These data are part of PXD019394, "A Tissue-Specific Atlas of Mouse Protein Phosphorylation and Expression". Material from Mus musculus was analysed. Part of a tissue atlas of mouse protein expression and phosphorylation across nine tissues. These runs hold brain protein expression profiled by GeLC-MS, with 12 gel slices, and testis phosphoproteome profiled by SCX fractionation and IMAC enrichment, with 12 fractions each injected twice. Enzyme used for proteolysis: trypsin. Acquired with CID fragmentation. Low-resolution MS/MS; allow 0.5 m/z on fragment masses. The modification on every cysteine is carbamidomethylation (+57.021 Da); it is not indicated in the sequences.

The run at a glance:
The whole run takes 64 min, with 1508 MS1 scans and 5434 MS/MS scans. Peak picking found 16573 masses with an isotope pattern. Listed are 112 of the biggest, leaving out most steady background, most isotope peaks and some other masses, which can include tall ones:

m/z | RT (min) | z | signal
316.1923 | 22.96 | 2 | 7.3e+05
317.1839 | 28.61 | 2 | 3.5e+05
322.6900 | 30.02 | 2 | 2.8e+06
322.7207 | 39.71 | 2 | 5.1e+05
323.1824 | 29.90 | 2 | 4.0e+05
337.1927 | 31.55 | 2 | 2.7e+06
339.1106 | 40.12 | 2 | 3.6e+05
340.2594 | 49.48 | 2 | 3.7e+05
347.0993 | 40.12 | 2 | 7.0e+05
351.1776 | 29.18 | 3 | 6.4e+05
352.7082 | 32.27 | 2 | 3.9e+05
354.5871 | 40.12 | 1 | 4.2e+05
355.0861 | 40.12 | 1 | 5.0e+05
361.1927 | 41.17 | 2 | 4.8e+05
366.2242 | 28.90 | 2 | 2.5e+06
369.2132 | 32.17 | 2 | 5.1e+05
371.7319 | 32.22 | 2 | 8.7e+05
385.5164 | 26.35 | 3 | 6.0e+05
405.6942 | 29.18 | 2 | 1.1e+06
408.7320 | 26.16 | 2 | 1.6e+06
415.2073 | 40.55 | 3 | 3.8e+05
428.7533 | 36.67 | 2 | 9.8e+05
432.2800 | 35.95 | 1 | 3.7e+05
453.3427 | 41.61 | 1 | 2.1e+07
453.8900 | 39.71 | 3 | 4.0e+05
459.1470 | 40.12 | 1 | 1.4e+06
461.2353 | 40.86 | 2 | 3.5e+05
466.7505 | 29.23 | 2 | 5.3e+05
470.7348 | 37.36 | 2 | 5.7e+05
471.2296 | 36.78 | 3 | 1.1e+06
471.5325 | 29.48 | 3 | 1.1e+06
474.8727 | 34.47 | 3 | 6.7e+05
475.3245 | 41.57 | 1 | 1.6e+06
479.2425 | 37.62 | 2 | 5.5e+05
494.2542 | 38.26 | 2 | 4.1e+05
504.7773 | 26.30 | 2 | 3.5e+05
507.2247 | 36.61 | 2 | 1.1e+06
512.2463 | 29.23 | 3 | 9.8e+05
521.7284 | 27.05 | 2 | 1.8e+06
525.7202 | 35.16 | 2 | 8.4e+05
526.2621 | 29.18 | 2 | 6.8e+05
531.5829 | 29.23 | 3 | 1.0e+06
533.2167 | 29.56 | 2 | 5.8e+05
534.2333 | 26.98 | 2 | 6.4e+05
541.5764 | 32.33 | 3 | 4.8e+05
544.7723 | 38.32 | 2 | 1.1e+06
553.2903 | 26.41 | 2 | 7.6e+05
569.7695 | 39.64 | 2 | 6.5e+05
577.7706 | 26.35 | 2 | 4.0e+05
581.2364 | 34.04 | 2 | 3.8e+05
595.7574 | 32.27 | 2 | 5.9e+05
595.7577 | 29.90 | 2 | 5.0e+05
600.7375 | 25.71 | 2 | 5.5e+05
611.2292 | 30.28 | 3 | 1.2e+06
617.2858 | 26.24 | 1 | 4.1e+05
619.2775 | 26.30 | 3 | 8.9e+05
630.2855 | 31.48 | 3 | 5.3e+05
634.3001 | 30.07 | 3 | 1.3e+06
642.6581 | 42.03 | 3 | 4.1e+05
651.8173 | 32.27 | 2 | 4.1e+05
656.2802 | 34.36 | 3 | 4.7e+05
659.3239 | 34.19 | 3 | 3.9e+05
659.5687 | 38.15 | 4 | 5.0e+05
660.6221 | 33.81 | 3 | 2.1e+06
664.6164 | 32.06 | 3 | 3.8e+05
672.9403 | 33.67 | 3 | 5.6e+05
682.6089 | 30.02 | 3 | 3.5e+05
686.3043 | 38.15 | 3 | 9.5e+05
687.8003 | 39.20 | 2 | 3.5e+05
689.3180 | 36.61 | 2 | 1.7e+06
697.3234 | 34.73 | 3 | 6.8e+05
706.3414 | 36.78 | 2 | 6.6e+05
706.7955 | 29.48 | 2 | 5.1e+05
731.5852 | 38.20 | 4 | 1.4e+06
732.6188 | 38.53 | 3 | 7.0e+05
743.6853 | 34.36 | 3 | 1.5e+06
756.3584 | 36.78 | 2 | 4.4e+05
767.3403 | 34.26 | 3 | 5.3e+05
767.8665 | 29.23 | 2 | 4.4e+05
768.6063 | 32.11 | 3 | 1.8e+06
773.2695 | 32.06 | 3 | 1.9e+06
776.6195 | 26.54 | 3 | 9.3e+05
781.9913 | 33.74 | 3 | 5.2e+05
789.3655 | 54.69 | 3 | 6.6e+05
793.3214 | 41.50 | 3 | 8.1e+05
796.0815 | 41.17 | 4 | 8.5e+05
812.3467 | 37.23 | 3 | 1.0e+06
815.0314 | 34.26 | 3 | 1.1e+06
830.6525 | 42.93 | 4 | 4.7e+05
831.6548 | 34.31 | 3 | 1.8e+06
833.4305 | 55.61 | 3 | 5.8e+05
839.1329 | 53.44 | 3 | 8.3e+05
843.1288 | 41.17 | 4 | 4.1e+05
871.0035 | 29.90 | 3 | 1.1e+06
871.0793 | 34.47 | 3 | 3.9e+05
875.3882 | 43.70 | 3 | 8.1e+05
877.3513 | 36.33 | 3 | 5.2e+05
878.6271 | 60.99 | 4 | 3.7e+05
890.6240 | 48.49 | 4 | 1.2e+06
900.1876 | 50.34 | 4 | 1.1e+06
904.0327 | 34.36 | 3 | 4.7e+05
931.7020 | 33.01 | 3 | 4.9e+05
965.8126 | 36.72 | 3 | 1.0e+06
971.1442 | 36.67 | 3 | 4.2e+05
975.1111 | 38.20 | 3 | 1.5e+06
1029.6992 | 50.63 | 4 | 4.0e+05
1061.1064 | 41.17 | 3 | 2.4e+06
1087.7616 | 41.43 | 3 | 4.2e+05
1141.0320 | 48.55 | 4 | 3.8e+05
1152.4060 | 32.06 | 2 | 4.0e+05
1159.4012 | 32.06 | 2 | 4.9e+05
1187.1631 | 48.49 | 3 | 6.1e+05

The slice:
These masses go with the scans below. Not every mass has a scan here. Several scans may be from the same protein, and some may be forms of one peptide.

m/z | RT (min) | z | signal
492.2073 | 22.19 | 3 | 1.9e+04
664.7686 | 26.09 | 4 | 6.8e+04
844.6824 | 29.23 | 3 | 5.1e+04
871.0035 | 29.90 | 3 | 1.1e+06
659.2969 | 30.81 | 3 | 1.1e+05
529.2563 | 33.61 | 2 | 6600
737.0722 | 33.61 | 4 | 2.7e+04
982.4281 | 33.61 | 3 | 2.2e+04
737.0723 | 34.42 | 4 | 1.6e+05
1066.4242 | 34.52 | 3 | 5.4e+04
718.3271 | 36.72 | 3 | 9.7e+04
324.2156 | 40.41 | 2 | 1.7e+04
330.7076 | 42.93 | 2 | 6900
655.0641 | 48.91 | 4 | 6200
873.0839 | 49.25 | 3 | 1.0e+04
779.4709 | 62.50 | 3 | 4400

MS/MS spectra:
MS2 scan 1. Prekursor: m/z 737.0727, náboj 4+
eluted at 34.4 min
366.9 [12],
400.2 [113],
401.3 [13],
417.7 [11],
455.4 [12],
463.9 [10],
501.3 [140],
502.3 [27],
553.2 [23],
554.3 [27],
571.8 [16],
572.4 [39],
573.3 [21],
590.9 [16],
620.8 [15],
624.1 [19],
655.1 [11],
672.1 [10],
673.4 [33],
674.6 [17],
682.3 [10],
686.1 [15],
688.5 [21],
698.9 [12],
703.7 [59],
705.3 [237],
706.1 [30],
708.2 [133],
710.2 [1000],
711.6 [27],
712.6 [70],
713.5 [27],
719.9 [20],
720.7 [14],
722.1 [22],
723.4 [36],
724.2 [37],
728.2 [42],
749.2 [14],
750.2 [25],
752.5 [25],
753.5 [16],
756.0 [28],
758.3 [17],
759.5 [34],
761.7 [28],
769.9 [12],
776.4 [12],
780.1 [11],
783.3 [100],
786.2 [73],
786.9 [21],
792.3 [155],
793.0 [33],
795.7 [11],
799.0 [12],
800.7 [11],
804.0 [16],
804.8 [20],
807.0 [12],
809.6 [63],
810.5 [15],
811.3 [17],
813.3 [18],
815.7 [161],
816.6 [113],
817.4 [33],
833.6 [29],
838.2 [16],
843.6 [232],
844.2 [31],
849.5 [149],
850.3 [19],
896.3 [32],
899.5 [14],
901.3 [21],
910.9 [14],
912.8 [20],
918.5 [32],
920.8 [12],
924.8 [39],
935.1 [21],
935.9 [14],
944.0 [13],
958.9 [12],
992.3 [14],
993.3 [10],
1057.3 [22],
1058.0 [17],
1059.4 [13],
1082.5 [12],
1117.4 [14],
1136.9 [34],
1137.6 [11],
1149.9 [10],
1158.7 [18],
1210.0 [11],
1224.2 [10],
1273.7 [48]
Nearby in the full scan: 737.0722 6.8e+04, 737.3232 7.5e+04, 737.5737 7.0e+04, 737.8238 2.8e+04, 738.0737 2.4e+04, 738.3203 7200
Putative peptide: VKSGT(ph)PPRPGSVT(ph)NMQADECTATPQR
How sure: 0.35
Alternative assignments: VKSGT(ph)PPRPGS(ph)VTNMQADECTATPQR (prob. 0.20); VKS(ph)GTPPRPGSVT(ph)NMQADECTATPQR (prob. 0.20); VKS(ph)GTPPRPGS(ph)VTNMQADECTATPQR (prob. 0.10)
Positional isomers that this scan does not fully resolve.
Fragment assignments for the leading candidate: 400.2 is y3, 401.3 is y3 13C, 501.3 is y4, 502.3 is y4 13C, 553.2 is b5, 554.3 is y5-H2O, 572.4 is y5, 673.4 is y6, 674.6 is y6 13C, 705.3 is b19+++, 783.3 is b22-H3PO4+++, 792.3 is b21+++, 815.7 is b22+++, 833.6 is y7, 849.5 is b23+++, 935.1 is b17++, 1136.9 is b20++

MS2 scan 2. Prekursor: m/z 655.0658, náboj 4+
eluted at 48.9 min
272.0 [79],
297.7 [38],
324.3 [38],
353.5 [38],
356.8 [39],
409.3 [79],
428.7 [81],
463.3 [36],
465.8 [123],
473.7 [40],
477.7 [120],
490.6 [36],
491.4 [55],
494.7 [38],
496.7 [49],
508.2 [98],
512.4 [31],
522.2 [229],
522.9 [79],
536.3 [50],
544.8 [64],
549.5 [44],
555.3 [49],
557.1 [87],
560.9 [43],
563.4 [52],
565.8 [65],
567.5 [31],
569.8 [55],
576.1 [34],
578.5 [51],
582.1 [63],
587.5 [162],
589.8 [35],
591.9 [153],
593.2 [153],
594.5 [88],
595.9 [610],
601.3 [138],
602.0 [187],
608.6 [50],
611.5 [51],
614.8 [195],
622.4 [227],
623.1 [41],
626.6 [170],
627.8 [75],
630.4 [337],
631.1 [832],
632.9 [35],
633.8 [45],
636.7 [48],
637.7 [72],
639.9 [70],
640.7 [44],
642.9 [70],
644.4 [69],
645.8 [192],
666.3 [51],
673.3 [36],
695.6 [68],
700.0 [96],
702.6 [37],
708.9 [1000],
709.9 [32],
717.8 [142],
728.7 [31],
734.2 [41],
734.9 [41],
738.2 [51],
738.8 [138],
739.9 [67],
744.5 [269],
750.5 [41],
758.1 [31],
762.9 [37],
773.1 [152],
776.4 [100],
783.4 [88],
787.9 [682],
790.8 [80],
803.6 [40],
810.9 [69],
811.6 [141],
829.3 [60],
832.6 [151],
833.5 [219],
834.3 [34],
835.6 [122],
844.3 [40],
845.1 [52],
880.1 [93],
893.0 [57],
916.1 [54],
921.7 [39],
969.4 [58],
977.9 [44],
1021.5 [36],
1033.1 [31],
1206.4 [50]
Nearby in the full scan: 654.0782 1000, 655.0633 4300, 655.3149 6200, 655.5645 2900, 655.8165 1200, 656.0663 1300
Putative peptide: LPAHPFLGPLSAPVHEPPS(ph)PGS(ph)PR
How sure: 0.99
Alternative assignments: none close
Fragment assignments: 428.7 is y8-H3PO4++, 465.8 is b9++, 477.7 is y8++, 522.2 is b10++, 593.2 is y5, 595.9 is y16+++, 601.3 is b12++, 614.8 is y17+++, 630.4 is prec-H3PO4++++, 708.9 is y12++, 738.8 is y14-H3PO4++, 744.5 is y13++, 776.4 is b7, 787.9 is y14++, 832.6 is b16++, 833.5 is b8, 834.3 is b8 13C, 835.6 is y23+++ or y15-H2O++, 893.0 is y16++

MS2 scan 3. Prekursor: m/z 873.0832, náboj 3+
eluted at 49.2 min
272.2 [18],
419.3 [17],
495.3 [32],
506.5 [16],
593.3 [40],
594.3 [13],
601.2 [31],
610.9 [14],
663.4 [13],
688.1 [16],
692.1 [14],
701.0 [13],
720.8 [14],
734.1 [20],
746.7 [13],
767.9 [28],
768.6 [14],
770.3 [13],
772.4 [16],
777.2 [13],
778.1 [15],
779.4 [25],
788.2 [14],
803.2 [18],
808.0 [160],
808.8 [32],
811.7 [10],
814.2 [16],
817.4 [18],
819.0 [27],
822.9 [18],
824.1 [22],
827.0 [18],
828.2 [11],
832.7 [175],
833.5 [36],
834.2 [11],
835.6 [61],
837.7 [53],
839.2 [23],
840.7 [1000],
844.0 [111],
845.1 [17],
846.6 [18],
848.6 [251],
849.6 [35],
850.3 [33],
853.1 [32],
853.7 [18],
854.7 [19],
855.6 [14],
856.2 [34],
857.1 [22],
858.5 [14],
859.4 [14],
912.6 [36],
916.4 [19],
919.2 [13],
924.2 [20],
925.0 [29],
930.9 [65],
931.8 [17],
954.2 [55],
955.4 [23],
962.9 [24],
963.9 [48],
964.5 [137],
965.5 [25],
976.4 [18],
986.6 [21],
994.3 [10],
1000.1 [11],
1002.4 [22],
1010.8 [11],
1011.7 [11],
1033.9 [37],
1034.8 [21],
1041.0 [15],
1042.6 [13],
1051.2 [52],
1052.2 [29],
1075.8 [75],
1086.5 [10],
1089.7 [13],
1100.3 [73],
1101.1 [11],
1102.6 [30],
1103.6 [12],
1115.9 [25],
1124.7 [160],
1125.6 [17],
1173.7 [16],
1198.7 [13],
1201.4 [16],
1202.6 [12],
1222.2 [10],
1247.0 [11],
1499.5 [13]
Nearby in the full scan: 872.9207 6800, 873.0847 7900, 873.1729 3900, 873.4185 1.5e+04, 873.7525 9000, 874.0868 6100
Putative peptide: LPAHPFLGPLSAPVHEPPS(ph)PGS(ph)PR
How sure: 0.99
Alternative assignments: none close
Fragment assignments: 495.3 is y5-H3PO4, 593.3 is y5, 594.3 is y5 13C, 767.9 is b15++, 832.7 is b16++, 839.2 is y7-H2O, 840.7 is prec-H3PO4+++, 844.0 is y16-H3PO4++, 856.2 is y8-H3PO4, 857.1 is y8-H3PO4 13C, 954.2 is y8, 955.4 is y8 13C, 963.9 is b19-H3PO4++, 1002.4 is y19-H3PO4++, 1051.2 is y20-H3PO4++, 1100.3 is y20++, 1124.7 is b22-H3PO4++

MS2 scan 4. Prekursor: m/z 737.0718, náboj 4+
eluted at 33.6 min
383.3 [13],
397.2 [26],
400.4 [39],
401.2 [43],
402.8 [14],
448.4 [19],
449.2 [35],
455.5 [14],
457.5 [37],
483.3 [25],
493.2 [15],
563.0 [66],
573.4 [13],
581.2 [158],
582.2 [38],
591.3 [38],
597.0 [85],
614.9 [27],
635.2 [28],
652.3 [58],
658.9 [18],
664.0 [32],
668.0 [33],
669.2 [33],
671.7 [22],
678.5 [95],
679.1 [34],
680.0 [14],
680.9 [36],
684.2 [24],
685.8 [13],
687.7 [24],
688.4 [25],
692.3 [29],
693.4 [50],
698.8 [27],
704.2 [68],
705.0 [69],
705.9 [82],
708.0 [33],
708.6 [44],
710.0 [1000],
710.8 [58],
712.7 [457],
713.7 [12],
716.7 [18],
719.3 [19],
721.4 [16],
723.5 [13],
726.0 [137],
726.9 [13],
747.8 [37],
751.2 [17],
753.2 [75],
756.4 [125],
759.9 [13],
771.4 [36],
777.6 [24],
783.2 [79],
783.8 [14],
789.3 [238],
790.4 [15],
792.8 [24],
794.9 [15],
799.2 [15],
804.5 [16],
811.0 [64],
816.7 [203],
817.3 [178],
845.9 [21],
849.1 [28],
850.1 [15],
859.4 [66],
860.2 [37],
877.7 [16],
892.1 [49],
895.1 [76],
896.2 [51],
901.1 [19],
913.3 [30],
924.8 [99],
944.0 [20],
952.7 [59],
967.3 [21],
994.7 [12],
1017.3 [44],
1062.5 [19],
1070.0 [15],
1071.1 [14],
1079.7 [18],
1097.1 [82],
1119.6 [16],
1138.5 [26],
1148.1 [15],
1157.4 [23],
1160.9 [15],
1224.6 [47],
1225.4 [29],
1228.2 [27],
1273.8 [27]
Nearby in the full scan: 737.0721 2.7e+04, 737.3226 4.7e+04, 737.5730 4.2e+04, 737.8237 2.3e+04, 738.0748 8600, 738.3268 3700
Putative peptide: VKSGT(ph)PPRPGSVTNMQADECTAT(ph)PQR
How sure: 0.50
Alternative assignments: VKS(ph)GTPPRPGSVTNMQADECTAT(ph)PQR (prob. 0.20); VKSGTPPRPGS(ph)VTNMQADECTAT(ph)PQR (prob. 0.15); VKSGTPPRPGSVT(ph)NMQADECTAT(ph)PQR (prob. 0.10)
Positional isomers that this scan does not fully resolve.
Fragment assignments for the leading candidate: 483.3 is y4-H3PO4, 581.2 is y4, 582.2 is y4 13C, 597.0 is b17+++, 652.3 is y5, 678.5 is b19+++, 680.9 is b14-H3PO4++, 712.7 is prec-H3PO4++++, 726.0 is b20-H2O+++ or b20-NH3+++, 753.2 is y6, 756.4 is b22-H3PO4+++, 789.3 is b22+++, 845.9 is b17-H3PO4++, 859.4 is b16++, 913.3 is y7, 924.8 is y17-H3PO4++ or b25+++, 1097.1 is b20++, 1157.4 is y9, 1224.6 is b23-H3PO4++

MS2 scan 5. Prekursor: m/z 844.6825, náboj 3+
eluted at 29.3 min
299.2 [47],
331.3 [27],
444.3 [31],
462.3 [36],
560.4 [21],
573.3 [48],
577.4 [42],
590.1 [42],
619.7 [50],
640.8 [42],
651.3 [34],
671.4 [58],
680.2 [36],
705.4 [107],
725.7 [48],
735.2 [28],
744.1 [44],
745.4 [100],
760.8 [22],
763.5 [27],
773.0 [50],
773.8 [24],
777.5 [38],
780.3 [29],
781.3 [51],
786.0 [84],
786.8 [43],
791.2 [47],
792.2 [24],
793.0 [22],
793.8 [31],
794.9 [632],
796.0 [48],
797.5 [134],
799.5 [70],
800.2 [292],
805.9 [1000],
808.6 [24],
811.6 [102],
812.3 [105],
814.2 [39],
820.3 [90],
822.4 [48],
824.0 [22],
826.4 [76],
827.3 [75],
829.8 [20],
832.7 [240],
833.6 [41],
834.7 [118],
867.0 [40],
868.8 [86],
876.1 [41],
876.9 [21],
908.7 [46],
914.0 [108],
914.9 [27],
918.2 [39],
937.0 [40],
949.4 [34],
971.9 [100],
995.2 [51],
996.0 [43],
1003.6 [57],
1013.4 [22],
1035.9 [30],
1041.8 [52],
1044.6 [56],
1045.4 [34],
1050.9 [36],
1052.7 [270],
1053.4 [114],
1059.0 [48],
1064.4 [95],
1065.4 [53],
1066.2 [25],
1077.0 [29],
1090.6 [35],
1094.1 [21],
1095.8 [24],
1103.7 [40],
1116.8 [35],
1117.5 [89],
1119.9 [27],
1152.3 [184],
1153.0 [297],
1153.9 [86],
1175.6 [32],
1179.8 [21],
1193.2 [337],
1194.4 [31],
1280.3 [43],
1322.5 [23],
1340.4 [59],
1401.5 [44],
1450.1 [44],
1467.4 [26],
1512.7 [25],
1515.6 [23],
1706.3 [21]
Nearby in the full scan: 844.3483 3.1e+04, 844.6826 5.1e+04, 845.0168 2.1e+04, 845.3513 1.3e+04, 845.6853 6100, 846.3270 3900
Putative peptide: NLAKPGVTS(ph)TSDSEDEDDQEGEK selected as M+1
How sure: 0.35
Alternative assignments: NLAKPGVTST(ph)SDSEDEDDQEGEK selected as M+1 (prob. 0.30); NLAKPGVTSTS(ph)DSEDEDDQEGEK selected as M+1 (prob. 0.30)
Positional isomers that this scan does not fully resolve.
Fragment assignments for the leading candidate: 299.2 is b3, 444.3 is y4-H2O, 462.3 is y4, 577.4 is b12-H3PO4++, 590.1 is y5, 640.8 is y11++, 705.4 is y6, 745.4 is y20+++, 763.5 is b8-H2O, 811.6 is prec-H3PO4+++, 820.3 is y7, 914.0 is b17++, 949.4 is y8, 971.9 is b18++, 1050.9 is b20-H3PO4++, 1052.7 is y19++, 1064.4 is y9, 1065.4 is y9 13C, 1152.3 is y21++, 1193.2 is b22++ or y10

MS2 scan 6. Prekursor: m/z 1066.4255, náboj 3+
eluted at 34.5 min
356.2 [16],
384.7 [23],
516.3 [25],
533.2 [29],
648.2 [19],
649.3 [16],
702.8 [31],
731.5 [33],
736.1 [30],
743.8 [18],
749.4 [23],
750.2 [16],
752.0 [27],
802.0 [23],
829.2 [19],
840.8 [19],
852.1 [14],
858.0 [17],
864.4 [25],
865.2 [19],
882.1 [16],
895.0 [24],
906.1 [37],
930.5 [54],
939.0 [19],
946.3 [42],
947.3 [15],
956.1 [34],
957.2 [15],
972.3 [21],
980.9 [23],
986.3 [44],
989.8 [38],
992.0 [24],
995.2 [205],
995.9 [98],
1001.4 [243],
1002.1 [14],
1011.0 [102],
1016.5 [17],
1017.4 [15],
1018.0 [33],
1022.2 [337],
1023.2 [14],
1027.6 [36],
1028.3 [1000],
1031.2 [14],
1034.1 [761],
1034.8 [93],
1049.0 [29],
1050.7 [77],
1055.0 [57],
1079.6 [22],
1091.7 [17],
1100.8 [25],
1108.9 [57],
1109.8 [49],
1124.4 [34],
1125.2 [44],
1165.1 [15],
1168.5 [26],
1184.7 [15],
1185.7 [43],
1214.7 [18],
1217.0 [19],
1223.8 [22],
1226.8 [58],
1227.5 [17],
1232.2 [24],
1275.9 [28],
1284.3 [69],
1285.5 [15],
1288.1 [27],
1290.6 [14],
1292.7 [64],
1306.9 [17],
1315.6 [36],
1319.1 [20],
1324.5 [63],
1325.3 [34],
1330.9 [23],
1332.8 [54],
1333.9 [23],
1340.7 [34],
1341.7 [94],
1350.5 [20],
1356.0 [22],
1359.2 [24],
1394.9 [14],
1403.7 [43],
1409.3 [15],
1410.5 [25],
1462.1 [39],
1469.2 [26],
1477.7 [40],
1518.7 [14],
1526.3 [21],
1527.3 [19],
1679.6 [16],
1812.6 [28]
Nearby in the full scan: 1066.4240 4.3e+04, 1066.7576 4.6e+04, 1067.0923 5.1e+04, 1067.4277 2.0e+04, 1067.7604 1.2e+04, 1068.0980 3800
Putative peptide: (pyro)-QS(ph)NASSDVEVEEKETNVS(ph)KEDTDQEEK
How sure: 0.40
Alternative assignments: (pyro)-QSNAS(ph)SDVEVEEKETNVS(ph)KEDTDQEEK (prob. 0.30); (pyro)-QSNASS(ph)DVEVEEKETNVS(ph)KEDTDQEEK (prob. 0.15)
Positional isomers that this scan does not fully resolve.
Fragment assignments for the leading candidate: 516.3 is y4-NH3, 802.0 is y13++, 864.4 is y7, 930.5 is y15++, 989.8 is b18-H3PO4++, 995.2 is y16++, 1034.1 is prec-H3PO4+++, 1226.8 is b22-H3PO4++, 1284.3 is b23-H3PO4++, 1403.7 is y12-H3PO4, 1526.3 is b26++

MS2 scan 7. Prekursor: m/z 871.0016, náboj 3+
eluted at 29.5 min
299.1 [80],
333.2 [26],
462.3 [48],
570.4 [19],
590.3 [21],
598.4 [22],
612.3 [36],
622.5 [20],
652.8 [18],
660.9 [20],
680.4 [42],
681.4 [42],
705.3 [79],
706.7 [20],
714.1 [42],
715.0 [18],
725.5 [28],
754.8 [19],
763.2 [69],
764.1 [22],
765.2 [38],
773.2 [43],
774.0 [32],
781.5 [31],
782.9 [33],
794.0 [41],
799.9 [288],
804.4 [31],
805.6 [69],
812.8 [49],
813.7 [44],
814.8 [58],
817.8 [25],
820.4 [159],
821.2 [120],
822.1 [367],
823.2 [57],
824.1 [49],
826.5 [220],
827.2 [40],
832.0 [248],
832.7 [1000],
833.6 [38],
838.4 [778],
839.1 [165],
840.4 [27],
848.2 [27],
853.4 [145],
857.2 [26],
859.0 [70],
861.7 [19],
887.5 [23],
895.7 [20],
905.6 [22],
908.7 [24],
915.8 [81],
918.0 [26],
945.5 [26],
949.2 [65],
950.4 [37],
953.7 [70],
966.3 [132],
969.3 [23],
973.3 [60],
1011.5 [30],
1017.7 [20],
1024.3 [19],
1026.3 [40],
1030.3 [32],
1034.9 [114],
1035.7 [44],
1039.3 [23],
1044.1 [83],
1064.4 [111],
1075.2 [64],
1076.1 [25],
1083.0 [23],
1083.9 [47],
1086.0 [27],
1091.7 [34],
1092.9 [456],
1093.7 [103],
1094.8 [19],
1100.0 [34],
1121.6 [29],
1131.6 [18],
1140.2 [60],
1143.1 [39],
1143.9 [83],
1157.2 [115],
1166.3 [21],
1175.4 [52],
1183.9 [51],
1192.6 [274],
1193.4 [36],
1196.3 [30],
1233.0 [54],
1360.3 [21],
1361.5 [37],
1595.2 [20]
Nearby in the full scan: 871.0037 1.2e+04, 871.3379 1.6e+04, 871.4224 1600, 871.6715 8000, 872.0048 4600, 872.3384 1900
Putative peptide: NLAKPGVTSTS(ph)DS(ph)EDEDDQEGEK
How sure: 0.65
Alternative assignments: NLAKPGVTST(ph)SDS(ph)EDEDDQEGEK (prob. 0.15); NLAKPGVTST(ph)S(ph)DSEDEDDQEGEK (prob. 0.15)
Positional isomers that this scan does not fully resolve.
Fragment assignments for the leading candidate: 299.1 is b3, 333.2 is y3, 462.3 is y4, 590.3 is y5, 660.9 is b13-H3PO4++, 680.4 is b7, 705.3 is y6, 725.5 is b14-H3PO4++, 781.5 is b8, 782.9 is b15-H3PO4++, 820.4 is y7, 822.1 is y13++, 832.0 is b15++, 838.4 is prec-H3PO4+++, 915.8 is y15++, 949.2 is y8, 950.4 is y8 13C, 966.3 is y16++, 1011.5 is b18++, 1026.3 is b19-H3PO4++, 1044.1 is y19-H3PO4++ or y18++, 1064.4 is y9, 1092.9 is y19++, 1143.9 is y21-H3PO4++, 1157.2 is y20++, 1175.4 is y10-H2O, 1192.6 is y21++, 1233.0 is b22++, 1360.3 is y11

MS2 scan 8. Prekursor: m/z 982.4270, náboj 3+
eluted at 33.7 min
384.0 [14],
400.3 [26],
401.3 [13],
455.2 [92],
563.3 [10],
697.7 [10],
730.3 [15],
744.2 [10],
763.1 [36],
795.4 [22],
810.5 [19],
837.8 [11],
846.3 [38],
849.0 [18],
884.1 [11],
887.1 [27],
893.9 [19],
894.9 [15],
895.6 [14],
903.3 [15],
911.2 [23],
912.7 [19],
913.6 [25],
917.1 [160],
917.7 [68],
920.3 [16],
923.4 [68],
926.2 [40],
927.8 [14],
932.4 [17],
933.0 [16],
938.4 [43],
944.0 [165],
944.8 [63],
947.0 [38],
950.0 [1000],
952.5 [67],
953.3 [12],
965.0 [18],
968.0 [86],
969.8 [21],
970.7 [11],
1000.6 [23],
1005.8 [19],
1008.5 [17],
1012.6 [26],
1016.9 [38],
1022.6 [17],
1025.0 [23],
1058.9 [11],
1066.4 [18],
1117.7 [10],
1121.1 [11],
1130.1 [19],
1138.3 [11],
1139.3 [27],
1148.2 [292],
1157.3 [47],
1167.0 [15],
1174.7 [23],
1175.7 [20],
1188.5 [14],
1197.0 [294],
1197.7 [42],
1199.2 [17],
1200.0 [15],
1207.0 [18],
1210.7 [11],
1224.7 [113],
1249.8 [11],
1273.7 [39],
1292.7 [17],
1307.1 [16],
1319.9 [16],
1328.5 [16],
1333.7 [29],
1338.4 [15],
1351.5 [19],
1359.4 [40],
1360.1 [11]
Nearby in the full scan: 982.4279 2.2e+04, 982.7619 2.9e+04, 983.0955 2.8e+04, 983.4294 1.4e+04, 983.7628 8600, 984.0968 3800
Putative peptide: VKSGT(ph)PPRPGSVTNMQADECTAT(ph)PQR
How sure: 0.35
Alternative assignments: VKS(ph)GTPPRPGSVTNMQADECTAT(ph)PQR (prob. 0.30); VKSGT(ph)PPRPGSVTNMQADECT(ph)ATPQR (prob. 0.10); VKS(ph)GTPPRPGSVTNMQADECT(ph)ATPQR (prob. 0.10)
Positional isomers that this scan does not fully resolve.
Fragment assignments for the leading candidate: 400.3 is y3, 455.2 is b5-H3PO4, 795.4 is b15++, 846.3 is b17-H3PO4++, 917.1 is y25-H3PO4+++, 950.0 is prec-H3PO4+++, 952.5 is b18++, 968.0 is b19-H3PO4++, 1000.6 is b9, 1016.9 is b19++, 1157.3 is y9, 1197.0 is y21++, 1224.7 is b23-H3PO4++, 1359.4 is y24++

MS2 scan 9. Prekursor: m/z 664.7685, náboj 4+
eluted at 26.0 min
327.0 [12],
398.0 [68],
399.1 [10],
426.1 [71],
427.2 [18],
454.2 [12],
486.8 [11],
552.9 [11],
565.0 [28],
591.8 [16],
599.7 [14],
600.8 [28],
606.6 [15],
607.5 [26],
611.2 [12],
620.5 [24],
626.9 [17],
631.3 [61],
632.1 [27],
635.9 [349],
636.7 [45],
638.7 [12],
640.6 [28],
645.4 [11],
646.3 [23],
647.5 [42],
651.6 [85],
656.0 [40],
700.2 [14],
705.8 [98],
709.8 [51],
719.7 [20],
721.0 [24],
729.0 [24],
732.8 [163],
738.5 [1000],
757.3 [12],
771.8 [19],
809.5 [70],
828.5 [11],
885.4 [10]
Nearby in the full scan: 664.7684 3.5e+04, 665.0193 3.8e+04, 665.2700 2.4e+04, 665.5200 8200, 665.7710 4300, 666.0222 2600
Putative peptide: ETNVS(ph)KEDTDQEEKAS(ph)NEDVTK
How sure: 0.15
Alternative assignments: ET(ph)NVSKEDTDQEEKASNEDVT(ph)K (prob. 0.10); ETNVS(ph)KEDTDQEEKASNEDVT(ph)K (prob. 0.10); ET(ph)NVSKEDTDQEEKAS(ph)NEDVTK (prob. 0.10)
Positional isomers that this scan does not fully resolve.
Fragment assignments for the leading candidate: 651.6 is b16+++, 705.8 is y18-H3PO4+++, 729.0 is b12++, 738.5 is y18+++, 809.5 is y20+++

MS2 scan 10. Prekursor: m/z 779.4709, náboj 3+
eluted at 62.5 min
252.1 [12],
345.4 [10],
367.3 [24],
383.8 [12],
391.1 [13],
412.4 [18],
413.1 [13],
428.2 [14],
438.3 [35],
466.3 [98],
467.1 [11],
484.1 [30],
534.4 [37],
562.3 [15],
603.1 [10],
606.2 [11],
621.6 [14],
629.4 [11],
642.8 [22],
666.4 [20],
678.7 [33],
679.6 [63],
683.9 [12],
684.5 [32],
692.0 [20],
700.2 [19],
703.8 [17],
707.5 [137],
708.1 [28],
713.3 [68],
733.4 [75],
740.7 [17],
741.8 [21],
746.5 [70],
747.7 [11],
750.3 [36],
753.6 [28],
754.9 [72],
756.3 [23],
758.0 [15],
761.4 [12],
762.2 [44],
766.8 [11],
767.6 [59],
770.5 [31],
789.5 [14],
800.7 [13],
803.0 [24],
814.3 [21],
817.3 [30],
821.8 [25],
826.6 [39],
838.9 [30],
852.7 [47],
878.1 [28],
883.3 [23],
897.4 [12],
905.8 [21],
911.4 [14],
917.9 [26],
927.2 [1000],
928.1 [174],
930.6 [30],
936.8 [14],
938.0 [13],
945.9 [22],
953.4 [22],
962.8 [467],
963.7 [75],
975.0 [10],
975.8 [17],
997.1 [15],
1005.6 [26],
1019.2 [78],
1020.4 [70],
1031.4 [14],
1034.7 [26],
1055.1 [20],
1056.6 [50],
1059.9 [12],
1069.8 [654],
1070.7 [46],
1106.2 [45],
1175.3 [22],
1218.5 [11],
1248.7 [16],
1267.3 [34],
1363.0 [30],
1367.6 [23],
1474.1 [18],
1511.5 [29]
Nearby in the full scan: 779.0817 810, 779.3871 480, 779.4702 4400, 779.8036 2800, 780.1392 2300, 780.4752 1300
Putative peptide: VVTIAPGLFATPLLTTLPEKVR
How sure: 0.90
Alternative assignments: none close
Fragment assignments: 466.3 is b5-H2O, 484.1 is b5, 684.5 is y12++, 707.5 is y20-H2O+++, 927.2 is y17++, 962.8 is y18++, 1019.2 is y19++, 1056.6 is y9, 1069.8 is y20++

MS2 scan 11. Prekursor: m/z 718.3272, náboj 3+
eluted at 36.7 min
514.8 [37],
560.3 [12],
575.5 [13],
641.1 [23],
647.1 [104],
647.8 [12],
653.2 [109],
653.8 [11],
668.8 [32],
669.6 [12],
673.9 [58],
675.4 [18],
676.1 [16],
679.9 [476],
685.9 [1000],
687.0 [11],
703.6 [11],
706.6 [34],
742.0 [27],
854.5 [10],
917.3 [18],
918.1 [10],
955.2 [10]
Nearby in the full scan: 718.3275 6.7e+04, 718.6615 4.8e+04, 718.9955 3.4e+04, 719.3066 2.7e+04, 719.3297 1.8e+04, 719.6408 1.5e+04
Putative peptide: RYPSSIS(ph)SS(ph)PQKDLTQAK
How sure: 0.20
Alternative assignments: RYPSS(ph)ISSS(ph)PQKDLTQAK (prob. 0.15); RYPSSISS(ph)S(ph)PQKDLTQAK (prob. 0.15); RYPS(ph)SISSS(ph)PQKDLTQAK (prob. 0.15)
Positional isomers that this scan does not fully resolve.
Fragment assignments for the leading candidate: 685.9 is prec-H3PO4+++

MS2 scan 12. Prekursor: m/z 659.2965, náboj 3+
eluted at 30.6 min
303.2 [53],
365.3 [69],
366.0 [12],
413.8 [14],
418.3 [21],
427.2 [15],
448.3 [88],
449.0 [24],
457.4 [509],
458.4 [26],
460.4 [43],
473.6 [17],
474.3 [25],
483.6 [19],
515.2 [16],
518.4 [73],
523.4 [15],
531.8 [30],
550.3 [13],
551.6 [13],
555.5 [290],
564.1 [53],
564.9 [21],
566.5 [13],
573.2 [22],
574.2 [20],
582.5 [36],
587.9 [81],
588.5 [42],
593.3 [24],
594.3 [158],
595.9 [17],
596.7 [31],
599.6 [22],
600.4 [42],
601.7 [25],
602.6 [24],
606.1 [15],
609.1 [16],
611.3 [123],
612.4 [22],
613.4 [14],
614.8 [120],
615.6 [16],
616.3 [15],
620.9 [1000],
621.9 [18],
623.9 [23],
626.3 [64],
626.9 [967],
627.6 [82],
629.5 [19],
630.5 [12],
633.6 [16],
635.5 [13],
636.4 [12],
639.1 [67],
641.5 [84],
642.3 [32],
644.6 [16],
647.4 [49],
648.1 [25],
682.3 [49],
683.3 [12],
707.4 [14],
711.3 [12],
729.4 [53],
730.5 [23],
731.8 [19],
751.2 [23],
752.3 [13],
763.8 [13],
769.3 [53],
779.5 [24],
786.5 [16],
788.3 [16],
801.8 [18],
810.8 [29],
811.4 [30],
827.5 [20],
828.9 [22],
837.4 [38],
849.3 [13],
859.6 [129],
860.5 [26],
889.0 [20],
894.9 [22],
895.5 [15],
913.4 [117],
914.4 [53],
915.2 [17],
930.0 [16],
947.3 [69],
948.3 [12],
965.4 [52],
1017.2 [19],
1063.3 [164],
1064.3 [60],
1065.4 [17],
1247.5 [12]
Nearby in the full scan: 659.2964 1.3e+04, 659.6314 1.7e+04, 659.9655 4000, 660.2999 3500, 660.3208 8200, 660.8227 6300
Putative peptide: TS(ph)SKESS(ph)PVPSPTLDRK
How sure: 0.45
Alternative assignments: TSS(ph)KESS(ph)PVPSPTLDRK (prob. 0.40); T(ph)SSKESS(ph)PVPSPTLDRK (prob. 0.05)
Positional isomers that this scan does not fully resolve.
Fragment assignments for the leading candidate: 303.2 is y2, 418.3 is y3, 448.3 is y8-H2O++, 457.4 is y8++, 531.8 is b10-H3PO4++, 555.5 is y10++, 623.9 is b12-H3PO4++, 626.9 is prec-H3PO4+++, 729.4 is y6, 730.5 is y6 13C, 769.3 is b7-H3PO4, 810.8 is y14++, 837.4 is b15++, 913.4 is y8, 914.4 is y8 13C, 965.4 is b9-H3PO4, 1063.3 is b9, 1064.3 is b9 13C

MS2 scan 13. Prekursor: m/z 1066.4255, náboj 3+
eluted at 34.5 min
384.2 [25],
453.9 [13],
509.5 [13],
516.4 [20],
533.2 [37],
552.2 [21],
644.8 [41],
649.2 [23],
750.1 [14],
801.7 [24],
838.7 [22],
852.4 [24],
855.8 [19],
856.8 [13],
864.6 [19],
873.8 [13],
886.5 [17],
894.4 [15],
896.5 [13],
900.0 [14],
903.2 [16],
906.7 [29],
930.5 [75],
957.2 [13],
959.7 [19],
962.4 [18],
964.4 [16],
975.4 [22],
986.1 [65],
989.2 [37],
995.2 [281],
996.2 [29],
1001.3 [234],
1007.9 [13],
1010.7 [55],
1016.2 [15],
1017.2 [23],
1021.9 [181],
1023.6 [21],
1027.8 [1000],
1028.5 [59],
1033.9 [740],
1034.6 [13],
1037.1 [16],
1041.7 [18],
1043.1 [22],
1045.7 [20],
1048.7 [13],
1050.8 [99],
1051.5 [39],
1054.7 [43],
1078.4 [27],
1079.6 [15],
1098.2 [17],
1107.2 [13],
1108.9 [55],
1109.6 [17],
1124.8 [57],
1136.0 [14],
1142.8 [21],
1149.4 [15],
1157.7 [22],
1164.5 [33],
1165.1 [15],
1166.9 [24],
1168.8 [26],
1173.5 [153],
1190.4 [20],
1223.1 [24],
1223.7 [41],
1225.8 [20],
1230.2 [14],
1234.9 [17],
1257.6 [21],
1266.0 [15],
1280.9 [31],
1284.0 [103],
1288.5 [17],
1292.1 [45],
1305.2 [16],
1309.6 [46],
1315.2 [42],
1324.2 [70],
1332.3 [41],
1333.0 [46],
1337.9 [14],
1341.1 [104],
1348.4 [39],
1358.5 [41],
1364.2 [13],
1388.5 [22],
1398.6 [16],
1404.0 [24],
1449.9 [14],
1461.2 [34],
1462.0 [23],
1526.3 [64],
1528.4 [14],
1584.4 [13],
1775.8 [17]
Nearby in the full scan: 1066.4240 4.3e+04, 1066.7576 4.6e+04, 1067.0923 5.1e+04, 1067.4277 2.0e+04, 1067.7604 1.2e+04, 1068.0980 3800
Putative peptide: (pyro)-QSNASS(ph)DVEVEEKETNVSKEDT(ph)DQEEK
How sure: 0.65
Alternative assignments: (pyro)-QSNAS(ph)SDVEVEEKETNVSKEDT(ph)DQEEK (prob. 0.15); (pyro)-QSNASS(ph)DVEVEEKETNVS(ph)KEDTDQEEK (prob. 0.10)
Positional isomers that this scan does not fully resolve.
Fragment assignments for the leading candidate: 384.2 is b4, 533.2 is y4, 552.2 is y9-H3PO4++, 644.8 is y10++, 801.7 is y13++, 852.4 is b8, 906.7 is b17-H3PO4++, 930.5 is y15++, 975.4 is y8-H3PO4, 995.2 is y16++, 1010.7 is y17-H3PO4++, 1033.9 is prec-H3PO4+++, 1050.8 is y17-H2O++ or y17-NH3++, 1078.4 is b20-H3PO4++, 1108.9 is y18++, 1173.5 is y19++, 1223.1 is y20++, 1284.0 is b23-H3PO4++, 1315.2 is y22-H3PO4++, 1333.0 is b23++, 1348.4 is b24-H3PO4++, 1358.5 is y23-H3PO4++, 1526.3 is b26++

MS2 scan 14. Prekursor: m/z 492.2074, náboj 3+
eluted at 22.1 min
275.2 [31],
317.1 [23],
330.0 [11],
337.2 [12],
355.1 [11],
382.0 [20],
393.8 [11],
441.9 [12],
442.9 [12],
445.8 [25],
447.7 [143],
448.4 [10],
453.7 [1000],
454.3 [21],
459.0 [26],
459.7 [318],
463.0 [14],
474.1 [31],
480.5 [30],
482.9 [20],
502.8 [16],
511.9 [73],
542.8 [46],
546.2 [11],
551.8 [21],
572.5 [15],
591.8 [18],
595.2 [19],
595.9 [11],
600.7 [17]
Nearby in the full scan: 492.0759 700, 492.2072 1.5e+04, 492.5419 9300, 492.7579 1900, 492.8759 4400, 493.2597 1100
Putative peptide: (pyro)-QSSS(ph)PYEDKDKK
How sure: 0.95
Alternative assignments: none close
Fragment assignments: 275.2 is y2, 454.3 is y7-H2O++, 459.7 is prec-H3PO4+++, 511.9 is y8++, 551.8 is b10-H3PO4++

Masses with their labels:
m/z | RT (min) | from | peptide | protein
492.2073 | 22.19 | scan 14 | (pyro)-QSSS(ph)PYEDKDKK | Srrm2
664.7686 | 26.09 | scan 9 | ETNVS(ph)KEDTDQEEKAS(ph)NEDVTK (only a guess) | Psip1, if the peptide is right
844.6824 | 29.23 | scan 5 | NLAKPGVTS(ph)TSDSEDEDDQEGEK selected as M+1 (site uncertain) | Psip1
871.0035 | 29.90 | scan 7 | NLAKPGVTSTS(ph)DS(ph)EDEDDQEGEK (site uncertain) | Psip1
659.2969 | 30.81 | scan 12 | TS(ph)SKESS(ph)PVPSPTLDRK (site uncertain) | Sptbn1
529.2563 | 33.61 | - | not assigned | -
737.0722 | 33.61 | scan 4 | VKSGT(ph)PPRPGSVTNMQADECTAT(ph)PQR (site uncertain) | Srrm2
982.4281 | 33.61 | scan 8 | VKSGT(ph)PPRPGSVTNMQADECTAT(ph)PQR (site uncertain) | Srrm2
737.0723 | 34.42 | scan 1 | VKSGT(ph)PPRPGSVT(ph)NMQADECTATPQR (site uncertain) | Srrm2
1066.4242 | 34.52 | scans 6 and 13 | (pyro)-QSNASS(ph)DVEVEEKETNVSKEDT(ph)DQEEK (site uncertain) | Psip1
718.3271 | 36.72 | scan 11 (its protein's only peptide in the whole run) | RYPSSIS(ph)SS(ph)PQKDLTQAK (only a guess) | Ubap2l, if the peptide is right (rests on one peptide)
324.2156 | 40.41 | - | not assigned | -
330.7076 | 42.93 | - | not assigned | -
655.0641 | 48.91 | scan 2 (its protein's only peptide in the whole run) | LPAHPFLGPLSAPVHEPPS(ph)PGS(ph)PR | Frat1 (rests on one peptide)
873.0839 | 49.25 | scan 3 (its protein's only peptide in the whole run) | LPAHPFLGPLSAPVHEPPS(ph)PGS(ph)PR | Frat1 (rests on one peptide)
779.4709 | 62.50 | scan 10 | VVTIAPGLFATPLLTTLPEKVR | Hsd17b10

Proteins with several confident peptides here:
- Scans 1, 4, 8 and 14: 2 peptides of Serine/arginine repetitive matrix protein 2 (Srrm2, Q8BTI8). These scans cover residues 330-341 and 819-844 of its 2703 residues.
- Scans 5, 6, 7 and 13: 2 peptides of PC4 and SFRS1-interacting protein (Psip1, Q99JF8). These scans cover residues 101-127 and 262-284 of its 528 residues. Scan 9 may belong here too.